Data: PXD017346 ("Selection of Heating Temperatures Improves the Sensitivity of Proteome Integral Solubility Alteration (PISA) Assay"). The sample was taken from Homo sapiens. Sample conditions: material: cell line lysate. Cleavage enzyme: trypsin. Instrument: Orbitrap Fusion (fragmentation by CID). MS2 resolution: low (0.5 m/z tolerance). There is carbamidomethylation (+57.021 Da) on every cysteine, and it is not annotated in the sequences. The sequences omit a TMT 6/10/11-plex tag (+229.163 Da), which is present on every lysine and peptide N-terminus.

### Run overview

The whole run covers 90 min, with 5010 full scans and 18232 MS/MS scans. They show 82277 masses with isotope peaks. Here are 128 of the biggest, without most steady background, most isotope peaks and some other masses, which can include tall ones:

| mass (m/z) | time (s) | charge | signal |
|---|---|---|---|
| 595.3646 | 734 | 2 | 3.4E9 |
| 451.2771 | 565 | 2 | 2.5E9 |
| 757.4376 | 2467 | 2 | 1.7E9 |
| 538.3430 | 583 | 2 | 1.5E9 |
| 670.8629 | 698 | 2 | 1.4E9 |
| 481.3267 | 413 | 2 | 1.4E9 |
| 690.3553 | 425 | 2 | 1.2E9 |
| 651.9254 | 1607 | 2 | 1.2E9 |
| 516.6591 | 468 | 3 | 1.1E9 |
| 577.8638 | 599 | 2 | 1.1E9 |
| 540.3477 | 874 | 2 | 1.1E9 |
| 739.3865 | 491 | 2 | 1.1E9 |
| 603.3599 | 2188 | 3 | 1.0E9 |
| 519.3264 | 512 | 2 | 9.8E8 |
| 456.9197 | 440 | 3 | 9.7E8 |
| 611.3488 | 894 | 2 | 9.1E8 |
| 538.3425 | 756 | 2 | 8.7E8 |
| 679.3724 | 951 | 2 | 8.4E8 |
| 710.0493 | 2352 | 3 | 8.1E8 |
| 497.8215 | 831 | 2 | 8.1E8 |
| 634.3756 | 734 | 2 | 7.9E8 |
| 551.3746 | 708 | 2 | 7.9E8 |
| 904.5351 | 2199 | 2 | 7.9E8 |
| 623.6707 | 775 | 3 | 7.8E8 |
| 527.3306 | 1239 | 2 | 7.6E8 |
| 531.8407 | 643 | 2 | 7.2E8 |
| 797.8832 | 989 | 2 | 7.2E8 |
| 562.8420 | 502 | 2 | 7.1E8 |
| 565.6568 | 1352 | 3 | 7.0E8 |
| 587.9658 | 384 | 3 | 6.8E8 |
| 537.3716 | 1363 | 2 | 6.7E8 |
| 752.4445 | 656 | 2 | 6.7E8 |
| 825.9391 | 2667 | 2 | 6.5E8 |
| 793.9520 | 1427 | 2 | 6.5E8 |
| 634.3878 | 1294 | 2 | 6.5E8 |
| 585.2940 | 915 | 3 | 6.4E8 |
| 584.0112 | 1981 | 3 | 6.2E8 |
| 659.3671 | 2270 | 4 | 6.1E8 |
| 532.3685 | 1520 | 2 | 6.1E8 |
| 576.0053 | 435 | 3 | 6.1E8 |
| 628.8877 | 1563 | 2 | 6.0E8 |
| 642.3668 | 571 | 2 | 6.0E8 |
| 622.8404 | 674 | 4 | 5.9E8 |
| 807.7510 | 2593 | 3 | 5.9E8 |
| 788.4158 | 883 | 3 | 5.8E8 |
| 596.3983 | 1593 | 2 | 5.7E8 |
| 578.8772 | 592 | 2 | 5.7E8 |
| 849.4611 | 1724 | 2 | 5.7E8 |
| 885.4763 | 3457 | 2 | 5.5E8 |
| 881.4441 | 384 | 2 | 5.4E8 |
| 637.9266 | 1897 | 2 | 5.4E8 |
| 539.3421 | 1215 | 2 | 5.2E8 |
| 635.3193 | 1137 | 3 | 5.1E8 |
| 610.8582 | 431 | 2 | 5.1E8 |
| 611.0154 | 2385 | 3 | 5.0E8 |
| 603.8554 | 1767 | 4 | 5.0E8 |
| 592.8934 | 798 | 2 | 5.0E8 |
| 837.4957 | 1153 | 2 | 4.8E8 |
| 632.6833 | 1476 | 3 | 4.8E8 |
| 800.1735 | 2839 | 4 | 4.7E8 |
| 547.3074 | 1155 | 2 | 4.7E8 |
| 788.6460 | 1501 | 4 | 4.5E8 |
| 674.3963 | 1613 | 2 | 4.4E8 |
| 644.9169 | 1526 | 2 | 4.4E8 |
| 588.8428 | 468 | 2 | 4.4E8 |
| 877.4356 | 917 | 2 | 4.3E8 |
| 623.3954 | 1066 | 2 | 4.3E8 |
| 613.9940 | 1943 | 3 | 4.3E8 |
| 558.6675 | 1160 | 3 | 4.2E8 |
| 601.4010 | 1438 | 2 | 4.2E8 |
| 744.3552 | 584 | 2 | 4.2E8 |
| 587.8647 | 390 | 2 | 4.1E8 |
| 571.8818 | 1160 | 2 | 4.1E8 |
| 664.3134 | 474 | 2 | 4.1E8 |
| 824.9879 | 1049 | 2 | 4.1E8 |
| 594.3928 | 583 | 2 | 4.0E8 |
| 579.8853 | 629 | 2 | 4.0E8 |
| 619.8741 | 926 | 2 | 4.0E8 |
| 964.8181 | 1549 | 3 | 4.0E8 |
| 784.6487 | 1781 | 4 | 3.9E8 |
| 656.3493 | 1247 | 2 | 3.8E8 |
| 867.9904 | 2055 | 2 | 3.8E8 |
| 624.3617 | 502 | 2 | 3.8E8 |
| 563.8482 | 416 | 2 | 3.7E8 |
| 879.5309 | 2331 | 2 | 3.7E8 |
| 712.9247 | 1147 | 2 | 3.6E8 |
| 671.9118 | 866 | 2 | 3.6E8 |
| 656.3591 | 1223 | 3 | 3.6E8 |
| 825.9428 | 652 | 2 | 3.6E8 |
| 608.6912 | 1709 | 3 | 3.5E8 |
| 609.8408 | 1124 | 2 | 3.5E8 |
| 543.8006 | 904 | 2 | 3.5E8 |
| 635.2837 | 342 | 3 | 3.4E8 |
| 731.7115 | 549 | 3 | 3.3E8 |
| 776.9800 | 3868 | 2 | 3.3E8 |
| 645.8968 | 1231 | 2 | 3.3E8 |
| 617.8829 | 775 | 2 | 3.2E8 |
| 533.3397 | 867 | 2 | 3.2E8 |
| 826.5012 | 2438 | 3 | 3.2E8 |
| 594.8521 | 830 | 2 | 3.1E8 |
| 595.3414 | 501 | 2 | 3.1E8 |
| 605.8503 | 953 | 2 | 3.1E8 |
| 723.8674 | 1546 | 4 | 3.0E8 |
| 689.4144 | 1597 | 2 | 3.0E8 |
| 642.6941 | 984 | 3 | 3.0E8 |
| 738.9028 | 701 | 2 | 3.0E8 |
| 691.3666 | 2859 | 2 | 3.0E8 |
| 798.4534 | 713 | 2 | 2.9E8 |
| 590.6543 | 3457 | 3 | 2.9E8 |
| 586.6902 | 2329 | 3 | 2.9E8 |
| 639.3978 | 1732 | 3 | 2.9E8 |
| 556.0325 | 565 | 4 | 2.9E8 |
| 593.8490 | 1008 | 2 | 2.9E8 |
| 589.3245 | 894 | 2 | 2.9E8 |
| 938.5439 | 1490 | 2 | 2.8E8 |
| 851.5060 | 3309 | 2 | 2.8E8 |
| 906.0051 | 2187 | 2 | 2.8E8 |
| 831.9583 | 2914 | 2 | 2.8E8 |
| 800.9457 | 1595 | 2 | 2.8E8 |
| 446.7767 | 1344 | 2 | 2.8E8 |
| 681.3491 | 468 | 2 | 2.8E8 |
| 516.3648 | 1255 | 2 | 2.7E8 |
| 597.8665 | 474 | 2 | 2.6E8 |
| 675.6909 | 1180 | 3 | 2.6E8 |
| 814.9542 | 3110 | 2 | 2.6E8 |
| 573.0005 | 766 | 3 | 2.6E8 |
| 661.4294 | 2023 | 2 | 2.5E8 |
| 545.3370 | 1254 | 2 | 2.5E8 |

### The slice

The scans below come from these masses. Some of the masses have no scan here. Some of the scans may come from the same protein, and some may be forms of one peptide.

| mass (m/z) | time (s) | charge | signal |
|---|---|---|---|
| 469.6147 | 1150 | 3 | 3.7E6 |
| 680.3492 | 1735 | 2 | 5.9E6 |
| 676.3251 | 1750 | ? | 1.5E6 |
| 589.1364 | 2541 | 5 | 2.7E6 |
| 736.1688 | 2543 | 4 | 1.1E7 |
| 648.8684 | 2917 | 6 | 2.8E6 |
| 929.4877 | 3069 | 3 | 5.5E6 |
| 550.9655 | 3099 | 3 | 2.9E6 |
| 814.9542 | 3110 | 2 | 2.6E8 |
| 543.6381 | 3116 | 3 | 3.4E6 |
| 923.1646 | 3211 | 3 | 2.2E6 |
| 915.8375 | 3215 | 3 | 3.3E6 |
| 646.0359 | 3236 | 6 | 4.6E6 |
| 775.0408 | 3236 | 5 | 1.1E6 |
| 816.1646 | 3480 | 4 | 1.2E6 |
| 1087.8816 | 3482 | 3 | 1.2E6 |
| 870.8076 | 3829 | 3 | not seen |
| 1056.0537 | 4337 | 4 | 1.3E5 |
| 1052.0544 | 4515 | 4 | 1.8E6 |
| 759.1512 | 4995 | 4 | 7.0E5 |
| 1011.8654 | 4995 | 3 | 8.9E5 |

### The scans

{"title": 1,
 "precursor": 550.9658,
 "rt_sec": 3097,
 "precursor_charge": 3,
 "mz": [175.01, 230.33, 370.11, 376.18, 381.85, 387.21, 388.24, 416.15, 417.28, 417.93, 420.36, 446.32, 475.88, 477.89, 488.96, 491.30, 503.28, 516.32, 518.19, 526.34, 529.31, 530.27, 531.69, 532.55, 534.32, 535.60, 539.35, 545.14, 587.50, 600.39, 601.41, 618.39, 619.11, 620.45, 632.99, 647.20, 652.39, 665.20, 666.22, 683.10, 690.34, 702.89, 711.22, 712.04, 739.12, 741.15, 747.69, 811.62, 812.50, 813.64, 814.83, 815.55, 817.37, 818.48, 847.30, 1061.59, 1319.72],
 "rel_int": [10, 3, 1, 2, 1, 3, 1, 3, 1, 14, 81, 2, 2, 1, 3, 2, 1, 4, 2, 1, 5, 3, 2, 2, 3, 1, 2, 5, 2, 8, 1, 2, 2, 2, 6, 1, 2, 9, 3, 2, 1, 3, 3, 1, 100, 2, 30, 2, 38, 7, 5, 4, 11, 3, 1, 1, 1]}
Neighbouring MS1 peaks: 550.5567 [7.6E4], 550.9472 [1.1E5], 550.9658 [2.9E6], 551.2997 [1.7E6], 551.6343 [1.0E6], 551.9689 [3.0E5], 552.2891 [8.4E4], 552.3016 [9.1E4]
Annotated peaks: 175.01 is y1, 387.21 is y3, 534.32 is y4, 817.37 is y7, 618.39 is y11²⁺, 416.15 is b1, 529.31 is b2, 600.39 is b3, 417.93 is b5²⁺, 446.32 is b6²⁺, 632.99 is b9²⁺, 739.12 is b11²⁺, 516.32 is y4-H2O, 545.14 is p-H2O³⁺, 601.41 is b3 13C, 818.48 is y7 13C
Proposed sequence: WLAPDGLIFPDR + a sodium ion in place of a proton (+21.982 Da) (site open) (40%)
Protein: Protein arginine N-methyltransferase 1 (PRMT1, Q99873), if the peptide is right

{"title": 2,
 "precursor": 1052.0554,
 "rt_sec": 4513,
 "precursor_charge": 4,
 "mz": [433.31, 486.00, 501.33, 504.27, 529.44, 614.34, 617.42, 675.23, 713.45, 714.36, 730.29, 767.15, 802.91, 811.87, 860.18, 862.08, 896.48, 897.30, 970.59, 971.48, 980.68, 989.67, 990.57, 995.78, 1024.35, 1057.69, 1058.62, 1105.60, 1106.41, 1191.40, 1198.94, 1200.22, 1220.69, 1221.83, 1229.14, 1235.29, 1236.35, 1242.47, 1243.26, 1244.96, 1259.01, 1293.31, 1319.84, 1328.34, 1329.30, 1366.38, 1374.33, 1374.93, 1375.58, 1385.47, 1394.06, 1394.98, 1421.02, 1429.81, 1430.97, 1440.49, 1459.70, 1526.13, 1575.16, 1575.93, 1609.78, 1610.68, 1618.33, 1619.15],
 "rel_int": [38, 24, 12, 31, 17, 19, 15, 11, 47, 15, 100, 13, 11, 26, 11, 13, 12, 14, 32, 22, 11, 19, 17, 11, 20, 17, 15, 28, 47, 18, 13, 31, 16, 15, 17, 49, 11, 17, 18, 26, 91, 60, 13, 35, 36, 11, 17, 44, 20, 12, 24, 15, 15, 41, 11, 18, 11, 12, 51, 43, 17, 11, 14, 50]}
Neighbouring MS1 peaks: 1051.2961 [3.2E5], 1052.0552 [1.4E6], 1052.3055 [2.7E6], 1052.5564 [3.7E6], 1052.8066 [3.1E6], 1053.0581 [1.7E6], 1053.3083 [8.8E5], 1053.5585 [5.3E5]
Annotated peaks: 433.31 is y2, 504.27 is y3, 617.42 is y4, 970.59 is y7, 486.00 is y7²⁺, 1057.69 is y8, 529.44 is y8²⁺, 1220.69 is y9, 767.15 is y12²⁺, 860.18 is y14²⁺, 995.78 is y17²⁺, 1024.35 is y18²⁺, 1105.60 is y19²⁺, 1198.94 is y21²⁺, 1242.47 is y22²⁺, 1374.33 is y24²⁺, 501.33 is b3, 614.34 is b4, 713.45 is b5, 1394.06 is b25²⁺, 1575.16 is b28²⁺, 1618.33 is b29²⁺, 896.48 is b7-H2O, 1235.29 is b22-H2O²⁺, 1328.34 is b24-H2O²⁺, 714.36 is b5 13C, 971.48 is y7 13C, 1221.83 is y9 13C
Proposed sequence: ASLLVSNQNGNMYTSSVYGSLASVLAQYSPQQLAGK (99%)
Protein: Hydroxymethylglutaryl-CoA synthase, cytoplasmic (HMGCS1, Q01581)

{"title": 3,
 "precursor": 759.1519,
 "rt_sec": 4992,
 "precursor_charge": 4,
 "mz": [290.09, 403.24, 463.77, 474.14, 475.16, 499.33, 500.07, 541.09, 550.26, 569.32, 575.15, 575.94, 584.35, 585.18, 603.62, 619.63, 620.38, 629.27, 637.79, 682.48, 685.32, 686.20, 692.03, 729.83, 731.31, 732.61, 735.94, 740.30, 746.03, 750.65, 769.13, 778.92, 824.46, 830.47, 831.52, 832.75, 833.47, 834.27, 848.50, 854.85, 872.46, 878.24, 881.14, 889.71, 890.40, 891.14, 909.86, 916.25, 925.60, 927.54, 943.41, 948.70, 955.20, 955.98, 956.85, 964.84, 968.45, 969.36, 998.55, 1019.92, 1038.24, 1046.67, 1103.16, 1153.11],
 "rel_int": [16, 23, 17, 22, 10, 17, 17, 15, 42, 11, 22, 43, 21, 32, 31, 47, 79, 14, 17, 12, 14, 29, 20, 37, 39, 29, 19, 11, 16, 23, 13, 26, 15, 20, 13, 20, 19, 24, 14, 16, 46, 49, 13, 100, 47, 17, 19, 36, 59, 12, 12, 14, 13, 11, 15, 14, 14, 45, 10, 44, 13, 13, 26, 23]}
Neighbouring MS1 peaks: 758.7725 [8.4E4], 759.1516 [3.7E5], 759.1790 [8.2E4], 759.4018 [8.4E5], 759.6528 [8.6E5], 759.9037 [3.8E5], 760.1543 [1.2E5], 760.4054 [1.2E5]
Annotated peaks: 290.09 is y2, 403.24 is y3, 474.14 is y4, 731.31 is y6, 830.47 is y7, 943.41 is y8, 740.30 is y12²⁺, 832.75 is y14²⁺, 889.71 is y15²⁺, 968.45 is y17²⁺, 569.32 is b3, 682.48 is b4, 964.84 is b16²⁺, 891.14 is b15-H2O²⁺, 831.52 is y7 13C
Proposed sequence: ILLLDEATSALDAENEYLVQEALDR (99%)
Protein: ATP-binding cassette sub-family B member 10, mitochondrial (ABCB10, Q9NRK6)

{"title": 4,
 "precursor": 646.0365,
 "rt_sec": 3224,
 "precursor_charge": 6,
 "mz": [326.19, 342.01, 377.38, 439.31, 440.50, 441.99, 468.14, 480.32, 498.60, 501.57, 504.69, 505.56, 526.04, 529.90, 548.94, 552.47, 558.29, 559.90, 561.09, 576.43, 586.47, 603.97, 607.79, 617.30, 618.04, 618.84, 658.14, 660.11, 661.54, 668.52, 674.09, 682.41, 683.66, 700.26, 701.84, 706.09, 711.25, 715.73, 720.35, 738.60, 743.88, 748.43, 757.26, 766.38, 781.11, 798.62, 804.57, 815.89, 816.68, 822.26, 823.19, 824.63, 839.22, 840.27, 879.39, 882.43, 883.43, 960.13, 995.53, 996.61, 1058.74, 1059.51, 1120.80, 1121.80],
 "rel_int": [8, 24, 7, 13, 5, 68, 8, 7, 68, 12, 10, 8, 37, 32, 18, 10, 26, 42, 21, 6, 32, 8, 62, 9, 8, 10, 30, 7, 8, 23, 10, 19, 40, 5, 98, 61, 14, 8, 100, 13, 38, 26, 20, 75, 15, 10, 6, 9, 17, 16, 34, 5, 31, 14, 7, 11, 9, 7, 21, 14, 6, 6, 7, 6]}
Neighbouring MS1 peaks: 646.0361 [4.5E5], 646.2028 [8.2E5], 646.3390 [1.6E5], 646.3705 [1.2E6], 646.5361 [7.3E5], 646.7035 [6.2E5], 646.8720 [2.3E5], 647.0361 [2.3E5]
Annotated peaks: 526.04 is y7²⁺, 658.14 is y9²⁺, 480.32 is b2, 682.41 is b4, 342.01 is b4²⁺, 377.38 is b5²⁺, 882.43 is b6, 441.99 is b6²⁺, 995.53 is b7, 498.60 is b7²⁺, 603.97 is b9²⁺, 839.22 is b11²⁺, 706.09 is b15³⁺, 743.88 is b16³⁺, 996.61 is b7 13C
Proposed sequence: HLMAAEIPNIKPDILIIESTYGTHIHEK (99%)
Protein: Cleavage and polyadenylation specificity factor subunit 3 (CPSF3, Q9UKF6)

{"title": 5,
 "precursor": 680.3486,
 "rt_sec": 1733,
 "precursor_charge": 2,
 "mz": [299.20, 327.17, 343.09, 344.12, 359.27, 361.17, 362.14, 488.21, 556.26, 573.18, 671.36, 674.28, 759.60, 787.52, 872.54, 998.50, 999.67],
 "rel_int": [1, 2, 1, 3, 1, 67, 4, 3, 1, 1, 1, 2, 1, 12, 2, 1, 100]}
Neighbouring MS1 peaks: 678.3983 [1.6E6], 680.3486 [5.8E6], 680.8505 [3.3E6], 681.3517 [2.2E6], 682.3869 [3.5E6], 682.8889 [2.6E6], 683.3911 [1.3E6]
Annotated peaks: 361.17 is y2, 872.54 is y6, 359.27 is b1, 488.21 is b2, 787.52 is b4, 999.67 is b6, 362.14 is y2 13C
Proposed sequence: EEWIPDWR (99%)
Protein: DNA-directed RNA polymerase III subunit RPC7 (POLR3G, O15318)

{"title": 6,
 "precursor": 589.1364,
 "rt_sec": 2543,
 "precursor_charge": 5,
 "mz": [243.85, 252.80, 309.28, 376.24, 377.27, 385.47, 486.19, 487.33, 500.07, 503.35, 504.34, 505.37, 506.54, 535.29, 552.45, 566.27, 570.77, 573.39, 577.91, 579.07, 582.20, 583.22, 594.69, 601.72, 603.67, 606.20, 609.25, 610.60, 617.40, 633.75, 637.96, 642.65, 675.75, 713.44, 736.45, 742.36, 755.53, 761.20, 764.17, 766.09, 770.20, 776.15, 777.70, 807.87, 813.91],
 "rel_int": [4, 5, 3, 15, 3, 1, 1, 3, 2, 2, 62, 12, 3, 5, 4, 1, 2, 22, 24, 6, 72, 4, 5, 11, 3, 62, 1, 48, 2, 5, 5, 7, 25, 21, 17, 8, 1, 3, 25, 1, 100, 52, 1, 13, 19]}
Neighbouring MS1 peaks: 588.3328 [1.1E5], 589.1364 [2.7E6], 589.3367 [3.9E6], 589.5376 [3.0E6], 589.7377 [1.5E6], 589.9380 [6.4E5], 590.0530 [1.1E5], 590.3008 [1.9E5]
Annotated peaks: 376.24 is y1, 504.34 is y2, 252.80 is y2²⁺, 309.28 is y3²⁺, 675.75 is b15³⁺, 742.36 is b17³⁺, 776.15 is b18³⁺, 487.33 is y2-NH3, 713.44 is b10-H2O²⁺ or b16³⁺, 377.27 is y1 13C, 505.37 is y2 13C
Proposed sequence: YRPQTLNDLISHQDILSTIQK (99%)
Protein: Replication factor C subunit 5 (RFC5, P40937)

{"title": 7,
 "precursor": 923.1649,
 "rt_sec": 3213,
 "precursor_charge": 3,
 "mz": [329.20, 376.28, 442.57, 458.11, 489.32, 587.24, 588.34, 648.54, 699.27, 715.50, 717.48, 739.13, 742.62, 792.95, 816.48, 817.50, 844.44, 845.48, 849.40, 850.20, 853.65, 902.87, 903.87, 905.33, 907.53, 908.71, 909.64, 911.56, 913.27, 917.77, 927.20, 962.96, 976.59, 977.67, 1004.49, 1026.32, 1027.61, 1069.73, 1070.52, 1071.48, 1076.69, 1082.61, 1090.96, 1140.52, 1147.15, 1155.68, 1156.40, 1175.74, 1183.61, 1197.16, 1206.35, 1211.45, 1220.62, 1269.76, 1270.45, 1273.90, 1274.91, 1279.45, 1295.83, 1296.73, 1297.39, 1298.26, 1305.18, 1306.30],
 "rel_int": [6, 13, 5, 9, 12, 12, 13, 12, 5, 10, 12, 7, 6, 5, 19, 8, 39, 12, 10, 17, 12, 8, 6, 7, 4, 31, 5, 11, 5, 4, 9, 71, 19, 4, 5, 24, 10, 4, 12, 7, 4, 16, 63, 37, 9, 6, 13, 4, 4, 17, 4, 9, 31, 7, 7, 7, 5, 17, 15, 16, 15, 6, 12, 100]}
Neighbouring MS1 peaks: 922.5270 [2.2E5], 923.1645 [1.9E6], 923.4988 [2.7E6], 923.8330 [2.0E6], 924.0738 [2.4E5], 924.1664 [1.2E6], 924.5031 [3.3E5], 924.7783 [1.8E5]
Annotated peaks: 376.28 is y1, 489.32 is y2, 588.34 is y3, 1295.83 is y9, 648.54 is y9²⁺, 742.62 is y11²⁺, 792.95 is y12²⁺, 849.40 is y13²⁺, 962.96 is y15²⁺, 1220.62 is y19²⁺, 329.20 is b1, 587.24 is b3, 715.50 is b4, 844.44 is b5, 1070.52 is b7, 1183.61 is b8, 1140.52 is b18²⁺, 816.48 is a5, 1090.96 is y17²⁺ or b17²⁺, 845.48 is b5 13C, 1071.48 is b7 13C
Proposed sequence: VEEQEPELTSTPNFVVEVIK with a sodium ion in place of a proton (+21.982 Da); the site is not settled (90%)
Protein: Complement component 1 Q subcomponent-binding protein, mitochondrial (C1QBP, Q07021)

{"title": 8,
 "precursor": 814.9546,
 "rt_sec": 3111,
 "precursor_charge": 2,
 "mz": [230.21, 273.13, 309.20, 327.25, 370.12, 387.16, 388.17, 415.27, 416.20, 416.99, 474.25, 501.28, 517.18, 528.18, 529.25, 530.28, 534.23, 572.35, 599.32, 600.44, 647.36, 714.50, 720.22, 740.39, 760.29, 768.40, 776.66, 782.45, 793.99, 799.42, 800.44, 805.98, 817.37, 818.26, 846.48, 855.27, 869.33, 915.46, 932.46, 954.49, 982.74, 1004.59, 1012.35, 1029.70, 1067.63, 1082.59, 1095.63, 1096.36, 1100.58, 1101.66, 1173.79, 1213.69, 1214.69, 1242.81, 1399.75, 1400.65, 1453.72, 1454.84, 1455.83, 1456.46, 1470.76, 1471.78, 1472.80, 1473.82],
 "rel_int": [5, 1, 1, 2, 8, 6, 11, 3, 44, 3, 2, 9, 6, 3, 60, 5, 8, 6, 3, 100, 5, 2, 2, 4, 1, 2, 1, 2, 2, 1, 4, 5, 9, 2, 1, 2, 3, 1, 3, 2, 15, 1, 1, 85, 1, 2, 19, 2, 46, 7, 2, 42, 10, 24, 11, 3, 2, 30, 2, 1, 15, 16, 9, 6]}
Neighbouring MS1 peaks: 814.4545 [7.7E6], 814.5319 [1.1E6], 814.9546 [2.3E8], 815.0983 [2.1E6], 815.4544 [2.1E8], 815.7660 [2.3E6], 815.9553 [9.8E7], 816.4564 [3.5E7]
Annotated peaks: 387.16 is y3, 534.23 is y4, 647.36 is y5, 817.37 is y7, 932.46 is y8, 1029.70 is y9, 1100.58 is y10, 1213.69 is y11, 416.20 is b1, 529.25 is b2, 600.44 is b3, 869.33 is b6, 982.74 is b7, 1095.63 is b8, 1242.81 is b9, 1454.84 is b11, 370.12 is y3-NH3, 517.18 is y4-NH3, 800.44 is y7-NH3, 388.17 is a1, 501.28 is a2, 572.35 is a3, 805.98 is p-H2O²⁺, 530.28 is b2 13C, 818.26 is y7 13C, 1101.66 is y10 13C, 1214.69 is y11 13C, 1455.83 is b11 13C
Proposed sequence: WLAPDGLIFPDR (99%)
Protein: Protein arginine N-methyltransferase 1 (PRMT1, Q99873)

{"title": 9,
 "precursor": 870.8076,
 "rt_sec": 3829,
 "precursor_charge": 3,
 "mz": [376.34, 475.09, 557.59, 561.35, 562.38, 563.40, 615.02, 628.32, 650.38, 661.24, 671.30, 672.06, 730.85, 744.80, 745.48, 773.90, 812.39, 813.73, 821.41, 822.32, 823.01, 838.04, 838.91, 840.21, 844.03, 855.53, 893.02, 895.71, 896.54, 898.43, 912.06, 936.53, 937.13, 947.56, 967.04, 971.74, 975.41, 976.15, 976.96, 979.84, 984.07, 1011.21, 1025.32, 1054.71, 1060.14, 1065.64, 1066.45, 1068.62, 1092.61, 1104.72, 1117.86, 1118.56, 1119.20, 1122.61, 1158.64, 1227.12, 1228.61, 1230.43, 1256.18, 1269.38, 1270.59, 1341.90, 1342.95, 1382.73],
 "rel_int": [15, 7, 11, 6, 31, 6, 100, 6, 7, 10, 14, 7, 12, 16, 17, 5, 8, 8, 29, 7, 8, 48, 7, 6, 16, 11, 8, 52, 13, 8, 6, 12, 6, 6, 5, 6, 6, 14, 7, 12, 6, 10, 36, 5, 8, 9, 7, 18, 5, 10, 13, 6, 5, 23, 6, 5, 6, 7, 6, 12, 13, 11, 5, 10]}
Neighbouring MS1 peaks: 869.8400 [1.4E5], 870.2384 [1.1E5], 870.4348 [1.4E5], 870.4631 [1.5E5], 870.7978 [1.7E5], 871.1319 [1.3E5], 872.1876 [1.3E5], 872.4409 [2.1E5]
Annotated peaks: 376.34 is y1, 562.38 is y3, 821.41 is y5, 936.53 is y6, 1065.64 is y7, 1122.61 is y8, 1382.73 is y10, 813.73 is y12²⁺, 628.32 is b3, 557.59 is b7²⁺, 1228.61 is b8, 615.02 is b8²⁺, 1341.90 is b9, 671.30 is b9²⁺, 744.80 is b10²⁺, 838.04 is b12²⁺, 895.71 is b13²⁺, 1025.32 is b15²⁺, 1068.62 is b16²⁺, 855.53 is b5-NH3, 563.40 is y3 13C, 822.32 is y5 13C, 1066.45 is y7 13C, 1342.95 is b9 13C
Proposed sequence: RLEIMLQDIFGEDCVSVK (99%)
Protein: Cleavage and polyadenylation specificity factor subunit 3 (CPSF3, Q9UKF6)

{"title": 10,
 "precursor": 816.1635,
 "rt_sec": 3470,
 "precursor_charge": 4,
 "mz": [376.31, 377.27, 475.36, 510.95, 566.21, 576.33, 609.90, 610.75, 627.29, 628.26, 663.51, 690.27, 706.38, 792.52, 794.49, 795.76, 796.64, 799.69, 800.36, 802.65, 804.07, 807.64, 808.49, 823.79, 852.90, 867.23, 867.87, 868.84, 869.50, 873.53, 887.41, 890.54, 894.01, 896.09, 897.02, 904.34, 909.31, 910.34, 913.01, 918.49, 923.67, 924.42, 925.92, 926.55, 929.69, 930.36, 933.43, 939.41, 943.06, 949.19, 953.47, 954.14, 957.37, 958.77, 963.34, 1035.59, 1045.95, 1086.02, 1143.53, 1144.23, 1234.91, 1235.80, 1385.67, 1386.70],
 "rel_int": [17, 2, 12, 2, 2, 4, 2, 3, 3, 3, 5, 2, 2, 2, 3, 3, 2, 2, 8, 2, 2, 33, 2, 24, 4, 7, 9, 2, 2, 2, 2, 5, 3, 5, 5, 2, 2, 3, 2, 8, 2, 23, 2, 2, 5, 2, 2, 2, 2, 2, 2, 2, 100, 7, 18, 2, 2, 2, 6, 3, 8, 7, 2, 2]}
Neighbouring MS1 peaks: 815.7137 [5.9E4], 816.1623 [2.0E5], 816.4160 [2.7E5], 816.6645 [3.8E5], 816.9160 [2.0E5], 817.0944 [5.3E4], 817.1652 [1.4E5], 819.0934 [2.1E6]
Annotated peaks: 376.31 is y1, 475.36 is y2, 576.33 is y3, 663.51 is y4, 794.49 is y5, 894.01 is y14²⁺, 924.42 is y22³⁺, 896.09 is b13²⁺, 1234.91 is b19²⁺, 918.49 is y22-H2O³⁺, 377.27 is y1 13C
Proposed sequence: NFNYHILSPCDLSNYTDLAMSTVK (99%)
Protein: Cleavage and polyadenylation specificity factor subunit 3 (CPSF3, Q9UKF6)

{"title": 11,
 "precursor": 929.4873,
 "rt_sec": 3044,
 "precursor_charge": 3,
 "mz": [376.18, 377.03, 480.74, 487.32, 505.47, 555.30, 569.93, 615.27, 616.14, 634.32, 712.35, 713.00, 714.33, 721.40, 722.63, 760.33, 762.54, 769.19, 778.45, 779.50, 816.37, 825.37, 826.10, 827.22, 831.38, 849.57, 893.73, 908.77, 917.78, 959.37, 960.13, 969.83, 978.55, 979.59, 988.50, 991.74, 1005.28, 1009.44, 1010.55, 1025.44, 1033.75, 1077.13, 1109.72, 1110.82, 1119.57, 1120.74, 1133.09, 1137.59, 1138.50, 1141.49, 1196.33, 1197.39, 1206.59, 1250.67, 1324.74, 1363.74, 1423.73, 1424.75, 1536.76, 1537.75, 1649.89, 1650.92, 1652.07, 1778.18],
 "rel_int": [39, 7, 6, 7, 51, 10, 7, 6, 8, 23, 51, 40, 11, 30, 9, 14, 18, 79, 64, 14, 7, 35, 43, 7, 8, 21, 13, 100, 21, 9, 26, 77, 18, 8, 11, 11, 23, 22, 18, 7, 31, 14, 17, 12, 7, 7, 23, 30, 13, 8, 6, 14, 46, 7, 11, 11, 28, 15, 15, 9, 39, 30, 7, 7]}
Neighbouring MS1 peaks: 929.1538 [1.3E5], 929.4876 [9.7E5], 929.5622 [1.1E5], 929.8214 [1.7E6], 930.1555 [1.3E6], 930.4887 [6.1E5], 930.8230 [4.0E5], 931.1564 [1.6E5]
Annotated peaks: 376.18 is y1, 634.32 is y3, 721.40 is y4, 778.45 is y5, 849.57 is y6, 1009.44 is y7, 1137.59 is y8, 1250.67 is y9, 1363.74 is y10, 615.27 is b4, 714.33 is b5, 978.55 is b7, 1109.72 is b8, 555.30 is b8²⁺, 1324.74 is b10, 1423.73 is b11, 712.35 is b11²⁺, 1536.76 is b12, 769.19 is b12²⁺, 1649.89 is b13, 825.37 is b13²⁺, 969.83 is b15²⁺, 1005.28 is b16²⁺, 1033.75 is b17²⁺, 1077.13 is b18²⁺, 1141.49 is b19²⁺, 1206.59 is b20²⁺, 487.32 is y2-H2O, 1119.57 is y8-H2O, 816.37 is b13-H2O²⁺, 505.47 is y2 or y7²⁺, 377.03 is y1 13C, 779.50 is y5 13C, 979.59 is b7 13C, 1110.82 is b8 13C, 1138.50 is y8 13C, 1424.75 is b11 13C, 1537.75 is b12 13C, 1650.92 is b13 13C
Proposed sequence: TLGNVTYMSQVLIQCAGSEEK (99%)
Protein: Rho guanine nucleotide exchange factor 7 (ARHGEF7, Q14155)

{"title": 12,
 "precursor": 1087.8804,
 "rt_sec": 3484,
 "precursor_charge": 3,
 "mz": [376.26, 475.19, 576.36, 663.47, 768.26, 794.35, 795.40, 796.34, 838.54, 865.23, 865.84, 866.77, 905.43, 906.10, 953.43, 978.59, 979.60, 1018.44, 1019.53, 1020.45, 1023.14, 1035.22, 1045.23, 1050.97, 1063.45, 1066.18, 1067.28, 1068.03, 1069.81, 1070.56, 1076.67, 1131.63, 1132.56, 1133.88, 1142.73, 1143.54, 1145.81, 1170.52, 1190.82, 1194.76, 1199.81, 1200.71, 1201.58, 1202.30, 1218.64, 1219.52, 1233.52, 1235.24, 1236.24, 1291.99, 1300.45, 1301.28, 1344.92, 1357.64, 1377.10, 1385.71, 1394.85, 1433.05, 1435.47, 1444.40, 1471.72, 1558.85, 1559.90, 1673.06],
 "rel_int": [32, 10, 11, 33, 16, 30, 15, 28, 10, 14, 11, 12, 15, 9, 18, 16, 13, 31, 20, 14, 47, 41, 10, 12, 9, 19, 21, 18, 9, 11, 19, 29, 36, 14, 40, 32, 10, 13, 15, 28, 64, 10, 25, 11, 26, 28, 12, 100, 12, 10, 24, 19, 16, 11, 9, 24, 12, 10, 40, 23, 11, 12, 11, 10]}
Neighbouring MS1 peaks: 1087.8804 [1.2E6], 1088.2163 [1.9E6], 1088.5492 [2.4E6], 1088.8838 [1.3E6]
The same neutral mass as scan 10, in a different charge state and at about the same time. The peaks in common include scan 10's y1, y2, y3, y4 and y5.
Annotated peaks: 376.26 is y1, 475.19 is y2, 576.36 is y3, 663.47 is y4, 794.35 is y5, 978.59 is y7, 1194.76 is y9, 1357.64 is y10, 1471.72 is y11, 1558.85 is y12, 1066.18 is y17²⁺, 768.26 is b4, 905.43 is b5, 1018.44 is b6, 1131.63 is b7, 1218.64 is b8, 953.43 is b14²⁺, 1142.73 is b17²⁺, 1300.45 is b20²⁺, 1201.58 is b8-NH3, 795.40 is y5 13C, 979.60 is y7 13C, 1019.53 is b6 13C, 1559.90 is y12 13C
Proposed sequence: NFNYHILSPCDLSNYTDLAMSTVK (99%)
Protein: Cleavage and polyadenylation specificity factor subunit 3 (CPSF3, Q9UKF6)

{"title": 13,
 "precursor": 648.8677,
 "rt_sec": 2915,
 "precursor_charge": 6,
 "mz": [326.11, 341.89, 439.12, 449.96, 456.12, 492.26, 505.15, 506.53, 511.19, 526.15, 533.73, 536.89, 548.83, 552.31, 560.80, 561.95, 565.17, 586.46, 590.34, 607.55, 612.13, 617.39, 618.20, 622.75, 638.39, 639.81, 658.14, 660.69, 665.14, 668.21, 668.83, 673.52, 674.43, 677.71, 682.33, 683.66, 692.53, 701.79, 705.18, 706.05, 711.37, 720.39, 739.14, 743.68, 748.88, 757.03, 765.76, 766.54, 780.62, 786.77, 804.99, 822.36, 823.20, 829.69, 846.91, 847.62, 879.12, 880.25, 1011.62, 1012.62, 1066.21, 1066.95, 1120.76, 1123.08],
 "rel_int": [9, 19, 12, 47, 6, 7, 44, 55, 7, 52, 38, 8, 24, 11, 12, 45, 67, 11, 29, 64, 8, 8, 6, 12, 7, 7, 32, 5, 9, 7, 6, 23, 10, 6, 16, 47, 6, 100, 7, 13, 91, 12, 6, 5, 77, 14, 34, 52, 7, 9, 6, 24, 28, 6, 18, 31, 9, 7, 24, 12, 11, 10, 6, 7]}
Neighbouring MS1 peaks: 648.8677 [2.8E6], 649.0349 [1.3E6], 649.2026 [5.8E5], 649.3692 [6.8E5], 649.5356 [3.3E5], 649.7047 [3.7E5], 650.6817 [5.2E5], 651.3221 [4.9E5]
Annotated peaks: 505.15 is y2, 607.55 is y8²⁺, 658.14 is y9²⁺, 822.36 is y12²⁺, 879.12 is y13²⁺, 449.96 is b6²⁺, 1011.62 is b7, 506.53 is b7²⁺, 612.13 is b9²⁺, 846.91 is b11²⁺, 673.52 is b14³⁺, 1066.21 is b15²⁺, 711.37 is b15³⁺, 748.88 is b16³⁺, 786.77 is b17³⁺, 1012.62 is b7 13C
Proposed sequence: HLM[+15.9949]AAEIPNIKPDILIIESTYGTHIHEK isolated at M+1 (90%); else HLM[+15.9949]AAEIPN[+0.9840]IKPDILIIESTYGTHIHEK (10%)
Deamidation and a 13C precursor both add about 1 Da.
Protein: Cleavage and polyadenylation specificity factor subunit 3 (CPSF3, Q9UKF6)

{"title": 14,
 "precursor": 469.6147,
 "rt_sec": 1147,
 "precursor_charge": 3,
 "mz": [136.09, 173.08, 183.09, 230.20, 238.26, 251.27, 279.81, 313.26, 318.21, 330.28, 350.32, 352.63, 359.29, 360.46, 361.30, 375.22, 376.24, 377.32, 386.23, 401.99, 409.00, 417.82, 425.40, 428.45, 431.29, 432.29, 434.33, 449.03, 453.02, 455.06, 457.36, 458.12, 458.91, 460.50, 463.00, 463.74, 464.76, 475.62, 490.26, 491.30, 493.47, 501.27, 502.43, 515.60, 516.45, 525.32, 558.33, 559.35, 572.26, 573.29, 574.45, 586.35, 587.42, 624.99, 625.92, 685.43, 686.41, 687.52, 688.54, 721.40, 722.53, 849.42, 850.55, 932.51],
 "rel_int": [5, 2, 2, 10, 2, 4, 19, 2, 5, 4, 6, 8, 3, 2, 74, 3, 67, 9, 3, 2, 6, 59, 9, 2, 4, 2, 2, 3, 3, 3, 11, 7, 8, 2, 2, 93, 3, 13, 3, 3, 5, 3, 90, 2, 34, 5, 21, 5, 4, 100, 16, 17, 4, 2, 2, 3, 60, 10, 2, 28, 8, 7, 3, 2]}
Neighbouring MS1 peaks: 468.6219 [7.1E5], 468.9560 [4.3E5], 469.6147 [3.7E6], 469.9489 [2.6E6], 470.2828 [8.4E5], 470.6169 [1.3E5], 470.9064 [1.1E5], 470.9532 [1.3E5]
Annotated peaks: 376.24 is y1, 558.33 is y3, 279.81 is y3²⁺, 721.40 is y4, 361.30 is y4²⁺, 417.82 is y5²⁺, 475.62 is y6²⁺, 573.29 is b3, 686.41 is b4, 849.42 is b5, 425.40 is b5²⁺, 932.51 is b6, 516.45 is b7²⁺, 457.36 is y2-H2O, 463.74 is p-H2O³⁺, 136.09 is Imm-Y, 377.32 is y1 13C, 559.35 is y3 13C, 574.45 is b3 13C, 687.52 is b4 13C, 722.53 is y4 13C, 850.55 is b5 13C
Proposed sequence: EVDIYT[-18.0106]VK (90%)
Protein: Protein arginine N-methyltransferase 1 (PRMT1, Q99873) (or a close relative)

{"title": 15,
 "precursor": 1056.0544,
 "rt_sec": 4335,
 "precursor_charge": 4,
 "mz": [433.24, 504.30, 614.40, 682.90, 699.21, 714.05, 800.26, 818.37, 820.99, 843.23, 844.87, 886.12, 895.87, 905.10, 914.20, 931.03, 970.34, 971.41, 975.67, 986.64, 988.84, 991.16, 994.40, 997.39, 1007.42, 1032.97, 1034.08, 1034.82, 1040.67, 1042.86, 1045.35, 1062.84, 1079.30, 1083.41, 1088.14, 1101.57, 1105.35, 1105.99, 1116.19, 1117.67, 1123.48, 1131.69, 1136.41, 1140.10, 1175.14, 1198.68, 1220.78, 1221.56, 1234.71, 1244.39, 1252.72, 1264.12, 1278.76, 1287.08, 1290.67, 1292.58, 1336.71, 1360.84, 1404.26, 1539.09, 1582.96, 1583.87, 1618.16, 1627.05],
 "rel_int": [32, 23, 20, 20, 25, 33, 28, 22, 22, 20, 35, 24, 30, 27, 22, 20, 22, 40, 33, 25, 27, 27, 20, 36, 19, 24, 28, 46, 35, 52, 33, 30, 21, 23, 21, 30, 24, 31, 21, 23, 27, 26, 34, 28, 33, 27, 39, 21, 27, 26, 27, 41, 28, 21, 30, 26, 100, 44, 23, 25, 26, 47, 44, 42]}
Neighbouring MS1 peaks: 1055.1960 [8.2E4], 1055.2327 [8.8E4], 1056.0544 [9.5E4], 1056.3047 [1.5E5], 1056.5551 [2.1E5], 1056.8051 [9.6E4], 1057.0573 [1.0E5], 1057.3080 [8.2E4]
Compared with scan 2, the neutral mass is about 16.00 Da heavier. Recurring here: scan 2's b4, y2, y3, y9, y19²⁺ and y21²⁺. Moved by the same mass, divided by the ion's charge: that scan's b28²⁺ to 1582.96.
Annotated peaks: 433.24 is y2, 504.30 is y3, 1220.78 is y9, 895.87 is y15²⁺, 1105.99 is y19²⁺, 1198.68 is y21²⁺, 1292.58 is y23²⁺, 614.40 is b4, 1042.86 is b8, 1088.14 is b18²⁺, 1582.96 is b28²⁺, 1079.30 is b18-H2O²⁺
Proposed sequence: ASLLVSNQNGNM[+15.9949]YTSSVYGSLASVLAQYSPQQLAGK (90%)
Protein: Hydroxymethylglutaryl-CoA synthase, cytoplasmic (HMGCS1, Q01581)

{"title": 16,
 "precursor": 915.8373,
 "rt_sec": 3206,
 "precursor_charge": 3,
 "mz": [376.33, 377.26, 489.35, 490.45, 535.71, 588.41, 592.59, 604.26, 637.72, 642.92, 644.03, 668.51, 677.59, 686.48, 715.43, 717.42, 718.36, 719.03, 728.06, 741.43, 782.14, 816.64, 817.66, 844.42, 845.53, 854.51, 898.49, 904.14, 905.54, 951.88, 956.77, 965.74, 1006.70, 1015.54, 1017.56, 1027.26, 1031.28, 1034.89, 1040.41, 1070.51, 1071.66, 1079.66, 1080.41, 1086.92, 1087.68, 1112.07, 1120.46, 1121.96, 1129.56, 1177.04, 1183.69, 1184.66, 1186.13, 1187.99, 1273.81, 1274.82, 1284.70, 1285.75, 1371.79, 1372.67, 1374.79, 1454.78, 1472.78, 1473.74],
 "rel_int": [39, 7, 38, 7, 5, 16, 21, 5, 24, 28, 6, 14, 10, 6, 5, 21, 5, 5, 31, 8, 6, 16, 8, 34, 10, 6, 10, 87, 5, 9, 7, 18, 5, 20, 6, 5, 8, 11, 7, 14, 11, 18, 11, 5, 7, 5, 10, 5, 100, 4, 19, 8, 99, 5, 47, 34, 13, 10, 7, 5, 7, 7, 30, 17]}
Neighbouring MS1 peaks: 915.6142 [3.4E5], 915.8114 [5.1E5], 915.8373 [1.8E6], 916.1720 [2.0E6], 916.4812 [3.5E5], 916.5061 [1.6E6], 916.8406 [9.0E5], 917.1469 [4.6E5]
Against scan 7, the neutral mass is about 21.98 Da lighter. Shared peaks include that scan's b4, b5, b7, b8, y1, y2 and y3. Moved by the same mass, divided by the ion's charge: that scan's b18²⁺ to 1129.56, y9 to 1273.81, y9²⁺ to 637.72, y12²⁺ to 782.14, y15²⁺ to 951.88.
Annotated peaks: 376.33 is y1, 489.35 is y2, 588.41 is y3, 717.42 is y4, 816.64 is y5, 1273.81 is y9, 637.72 is y9²⁺, 1374.79 is y10, 782.14 is y12²⁺, 951.88 is y15²⁺, 715.43 is b4, 844.42 is b5, 1070.51 is b7, 1183.69 is b8, 592.59 is b8²⁺, 1284.70 is b9, 642.92 is b9²⁺, 1371.79 is b10, 686.48 is b10²⁺, 1472.78 is b11, 965.74 is b15²⁺, 1079.66 is b17²⁺, 1129.56 is b18²⁺, 677.59 is b10-H2O²⁺, 1454.78 is b11-H2O, 728.06 is b11-H2O²⁺, 377.26 is y1 13C, 490.45 is y2 13C, 718.36 is y4 13C, 817.66 is y5 13C, 845.53 is b5 13C, 1071.66 is b7 13C, 1184.66 is b8 13C, 1274.82 is y9 13C, 1285.75 is b9 13C, 1372.67 is b10 13C, 1473.74 is b11 13C
Proposed sequence: VEEQEPELTSTPNFVVEVIK (99%)
Protein: Complement component 1 Q subcomponent-binding protein, mitochondrial (C1QBP, Q07021)

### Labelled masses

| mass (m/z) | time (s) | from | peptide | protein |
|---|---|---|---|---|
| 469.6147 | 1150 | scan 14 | EVDIYT[-18.0106]VK | PRMT1 (or a close relative) |
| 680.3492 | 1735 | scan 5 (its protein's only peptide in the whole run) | EEWIPDWR | POLR3G (rests on one peptide) |
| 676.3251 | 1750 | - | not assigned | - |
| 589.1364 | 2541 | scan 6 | YRPQTLNDLISHQDILSTIQK | RFC5 |
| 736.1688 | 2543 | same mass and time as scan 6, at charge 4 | YRPQTLNDLISHQDILSTIQK | RFC5 |
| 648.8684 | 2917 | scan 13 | HLM[+15.9949]AAEIPNIKPDILIIESTYGTHIHEK isolated at M+1 | CPSF3 |
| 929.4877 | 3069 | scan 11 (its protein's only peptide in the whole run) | TLGNVTYMSQVLIQCAGSEEK | ARHGEF7 (rests on one peptide) |
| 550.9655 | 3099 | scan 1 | WLAPDGLIFPDR, carrying a sodium ion in place of a proton (+21.982 Da) at an undetermined site (only a guess) | PRMT1, if the peptide is right |
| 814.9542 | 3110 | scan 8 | WLAPDGLIFPDR | PRMT1 |
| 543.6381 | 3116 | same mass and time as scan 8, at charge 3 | WLAPDGLIFPDR | PRMT1 |
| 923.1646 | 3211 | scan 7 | VEEQEPELTSTPNFVVEVIK with a sodium ion in place of a proton (+21.982 Da) (unlocalised) | C1QBP |
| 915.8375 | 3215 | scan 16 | VEEQEPELTSTPNFVVEVIK | C1QBP |
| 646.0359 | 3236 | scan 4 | HLMAAEIPNIKPDILIIESTYGTHIHEK | CPSF3 |
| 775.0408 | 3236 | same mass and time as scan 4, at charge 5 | HLMAAEIPNIKPDILIIESTYGTHIHEK | CPSF3 |
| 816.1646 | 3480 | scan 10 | NFNYHILSPCDLSNYTDLAMSTVK | CPSF3 |
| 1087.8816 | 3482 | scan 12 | NFNYHILSPCDLSNYTDLAMSTVK | CPSF3 |
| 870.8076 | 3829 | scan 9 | RLEIMLQDIFGEDCVSVK | CPSF3 |
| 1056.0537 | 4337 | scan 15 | ASLLVSNQNGNM[+15.9949]YTSSVYGSLASVLAQYSPQQLAGK | HMGCS1 |
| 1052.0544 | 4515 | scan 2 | ASLLVSNQNGNMYTSSVYGSLASVLAQYSPQQLAGK | HMGCS1 |
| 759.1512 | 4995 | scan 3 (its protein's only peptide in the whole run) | ILLLDEATSALDAENEYLVQEALDR | ABCB10 (rests on one peptide) |
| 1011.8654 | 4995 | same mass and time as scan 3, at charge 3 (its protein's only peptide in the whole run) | ILLLDEATSALDAENEYLVQEALDR | ABCB10 (rests on one peptide) |

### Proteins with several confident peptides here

- Scans 4, 9, 10, 12 and 13: 3 peptides of Cleavage and polyadenylation specificity factor subunit 3 (CPSF3, Q9UKF6). These scans cover residues 187-214, 489-512 and 613-630 of its 684 residues.
- Scans 8 and 14: 2 peptides of Protein arginine N-methyltransferase 1 (PRMT1, Q99873). These scans cover residues 184-195 and 254-261 of its 371 residues. 1 of the peptides could also come from a close relative. Scan 1 may belong here too.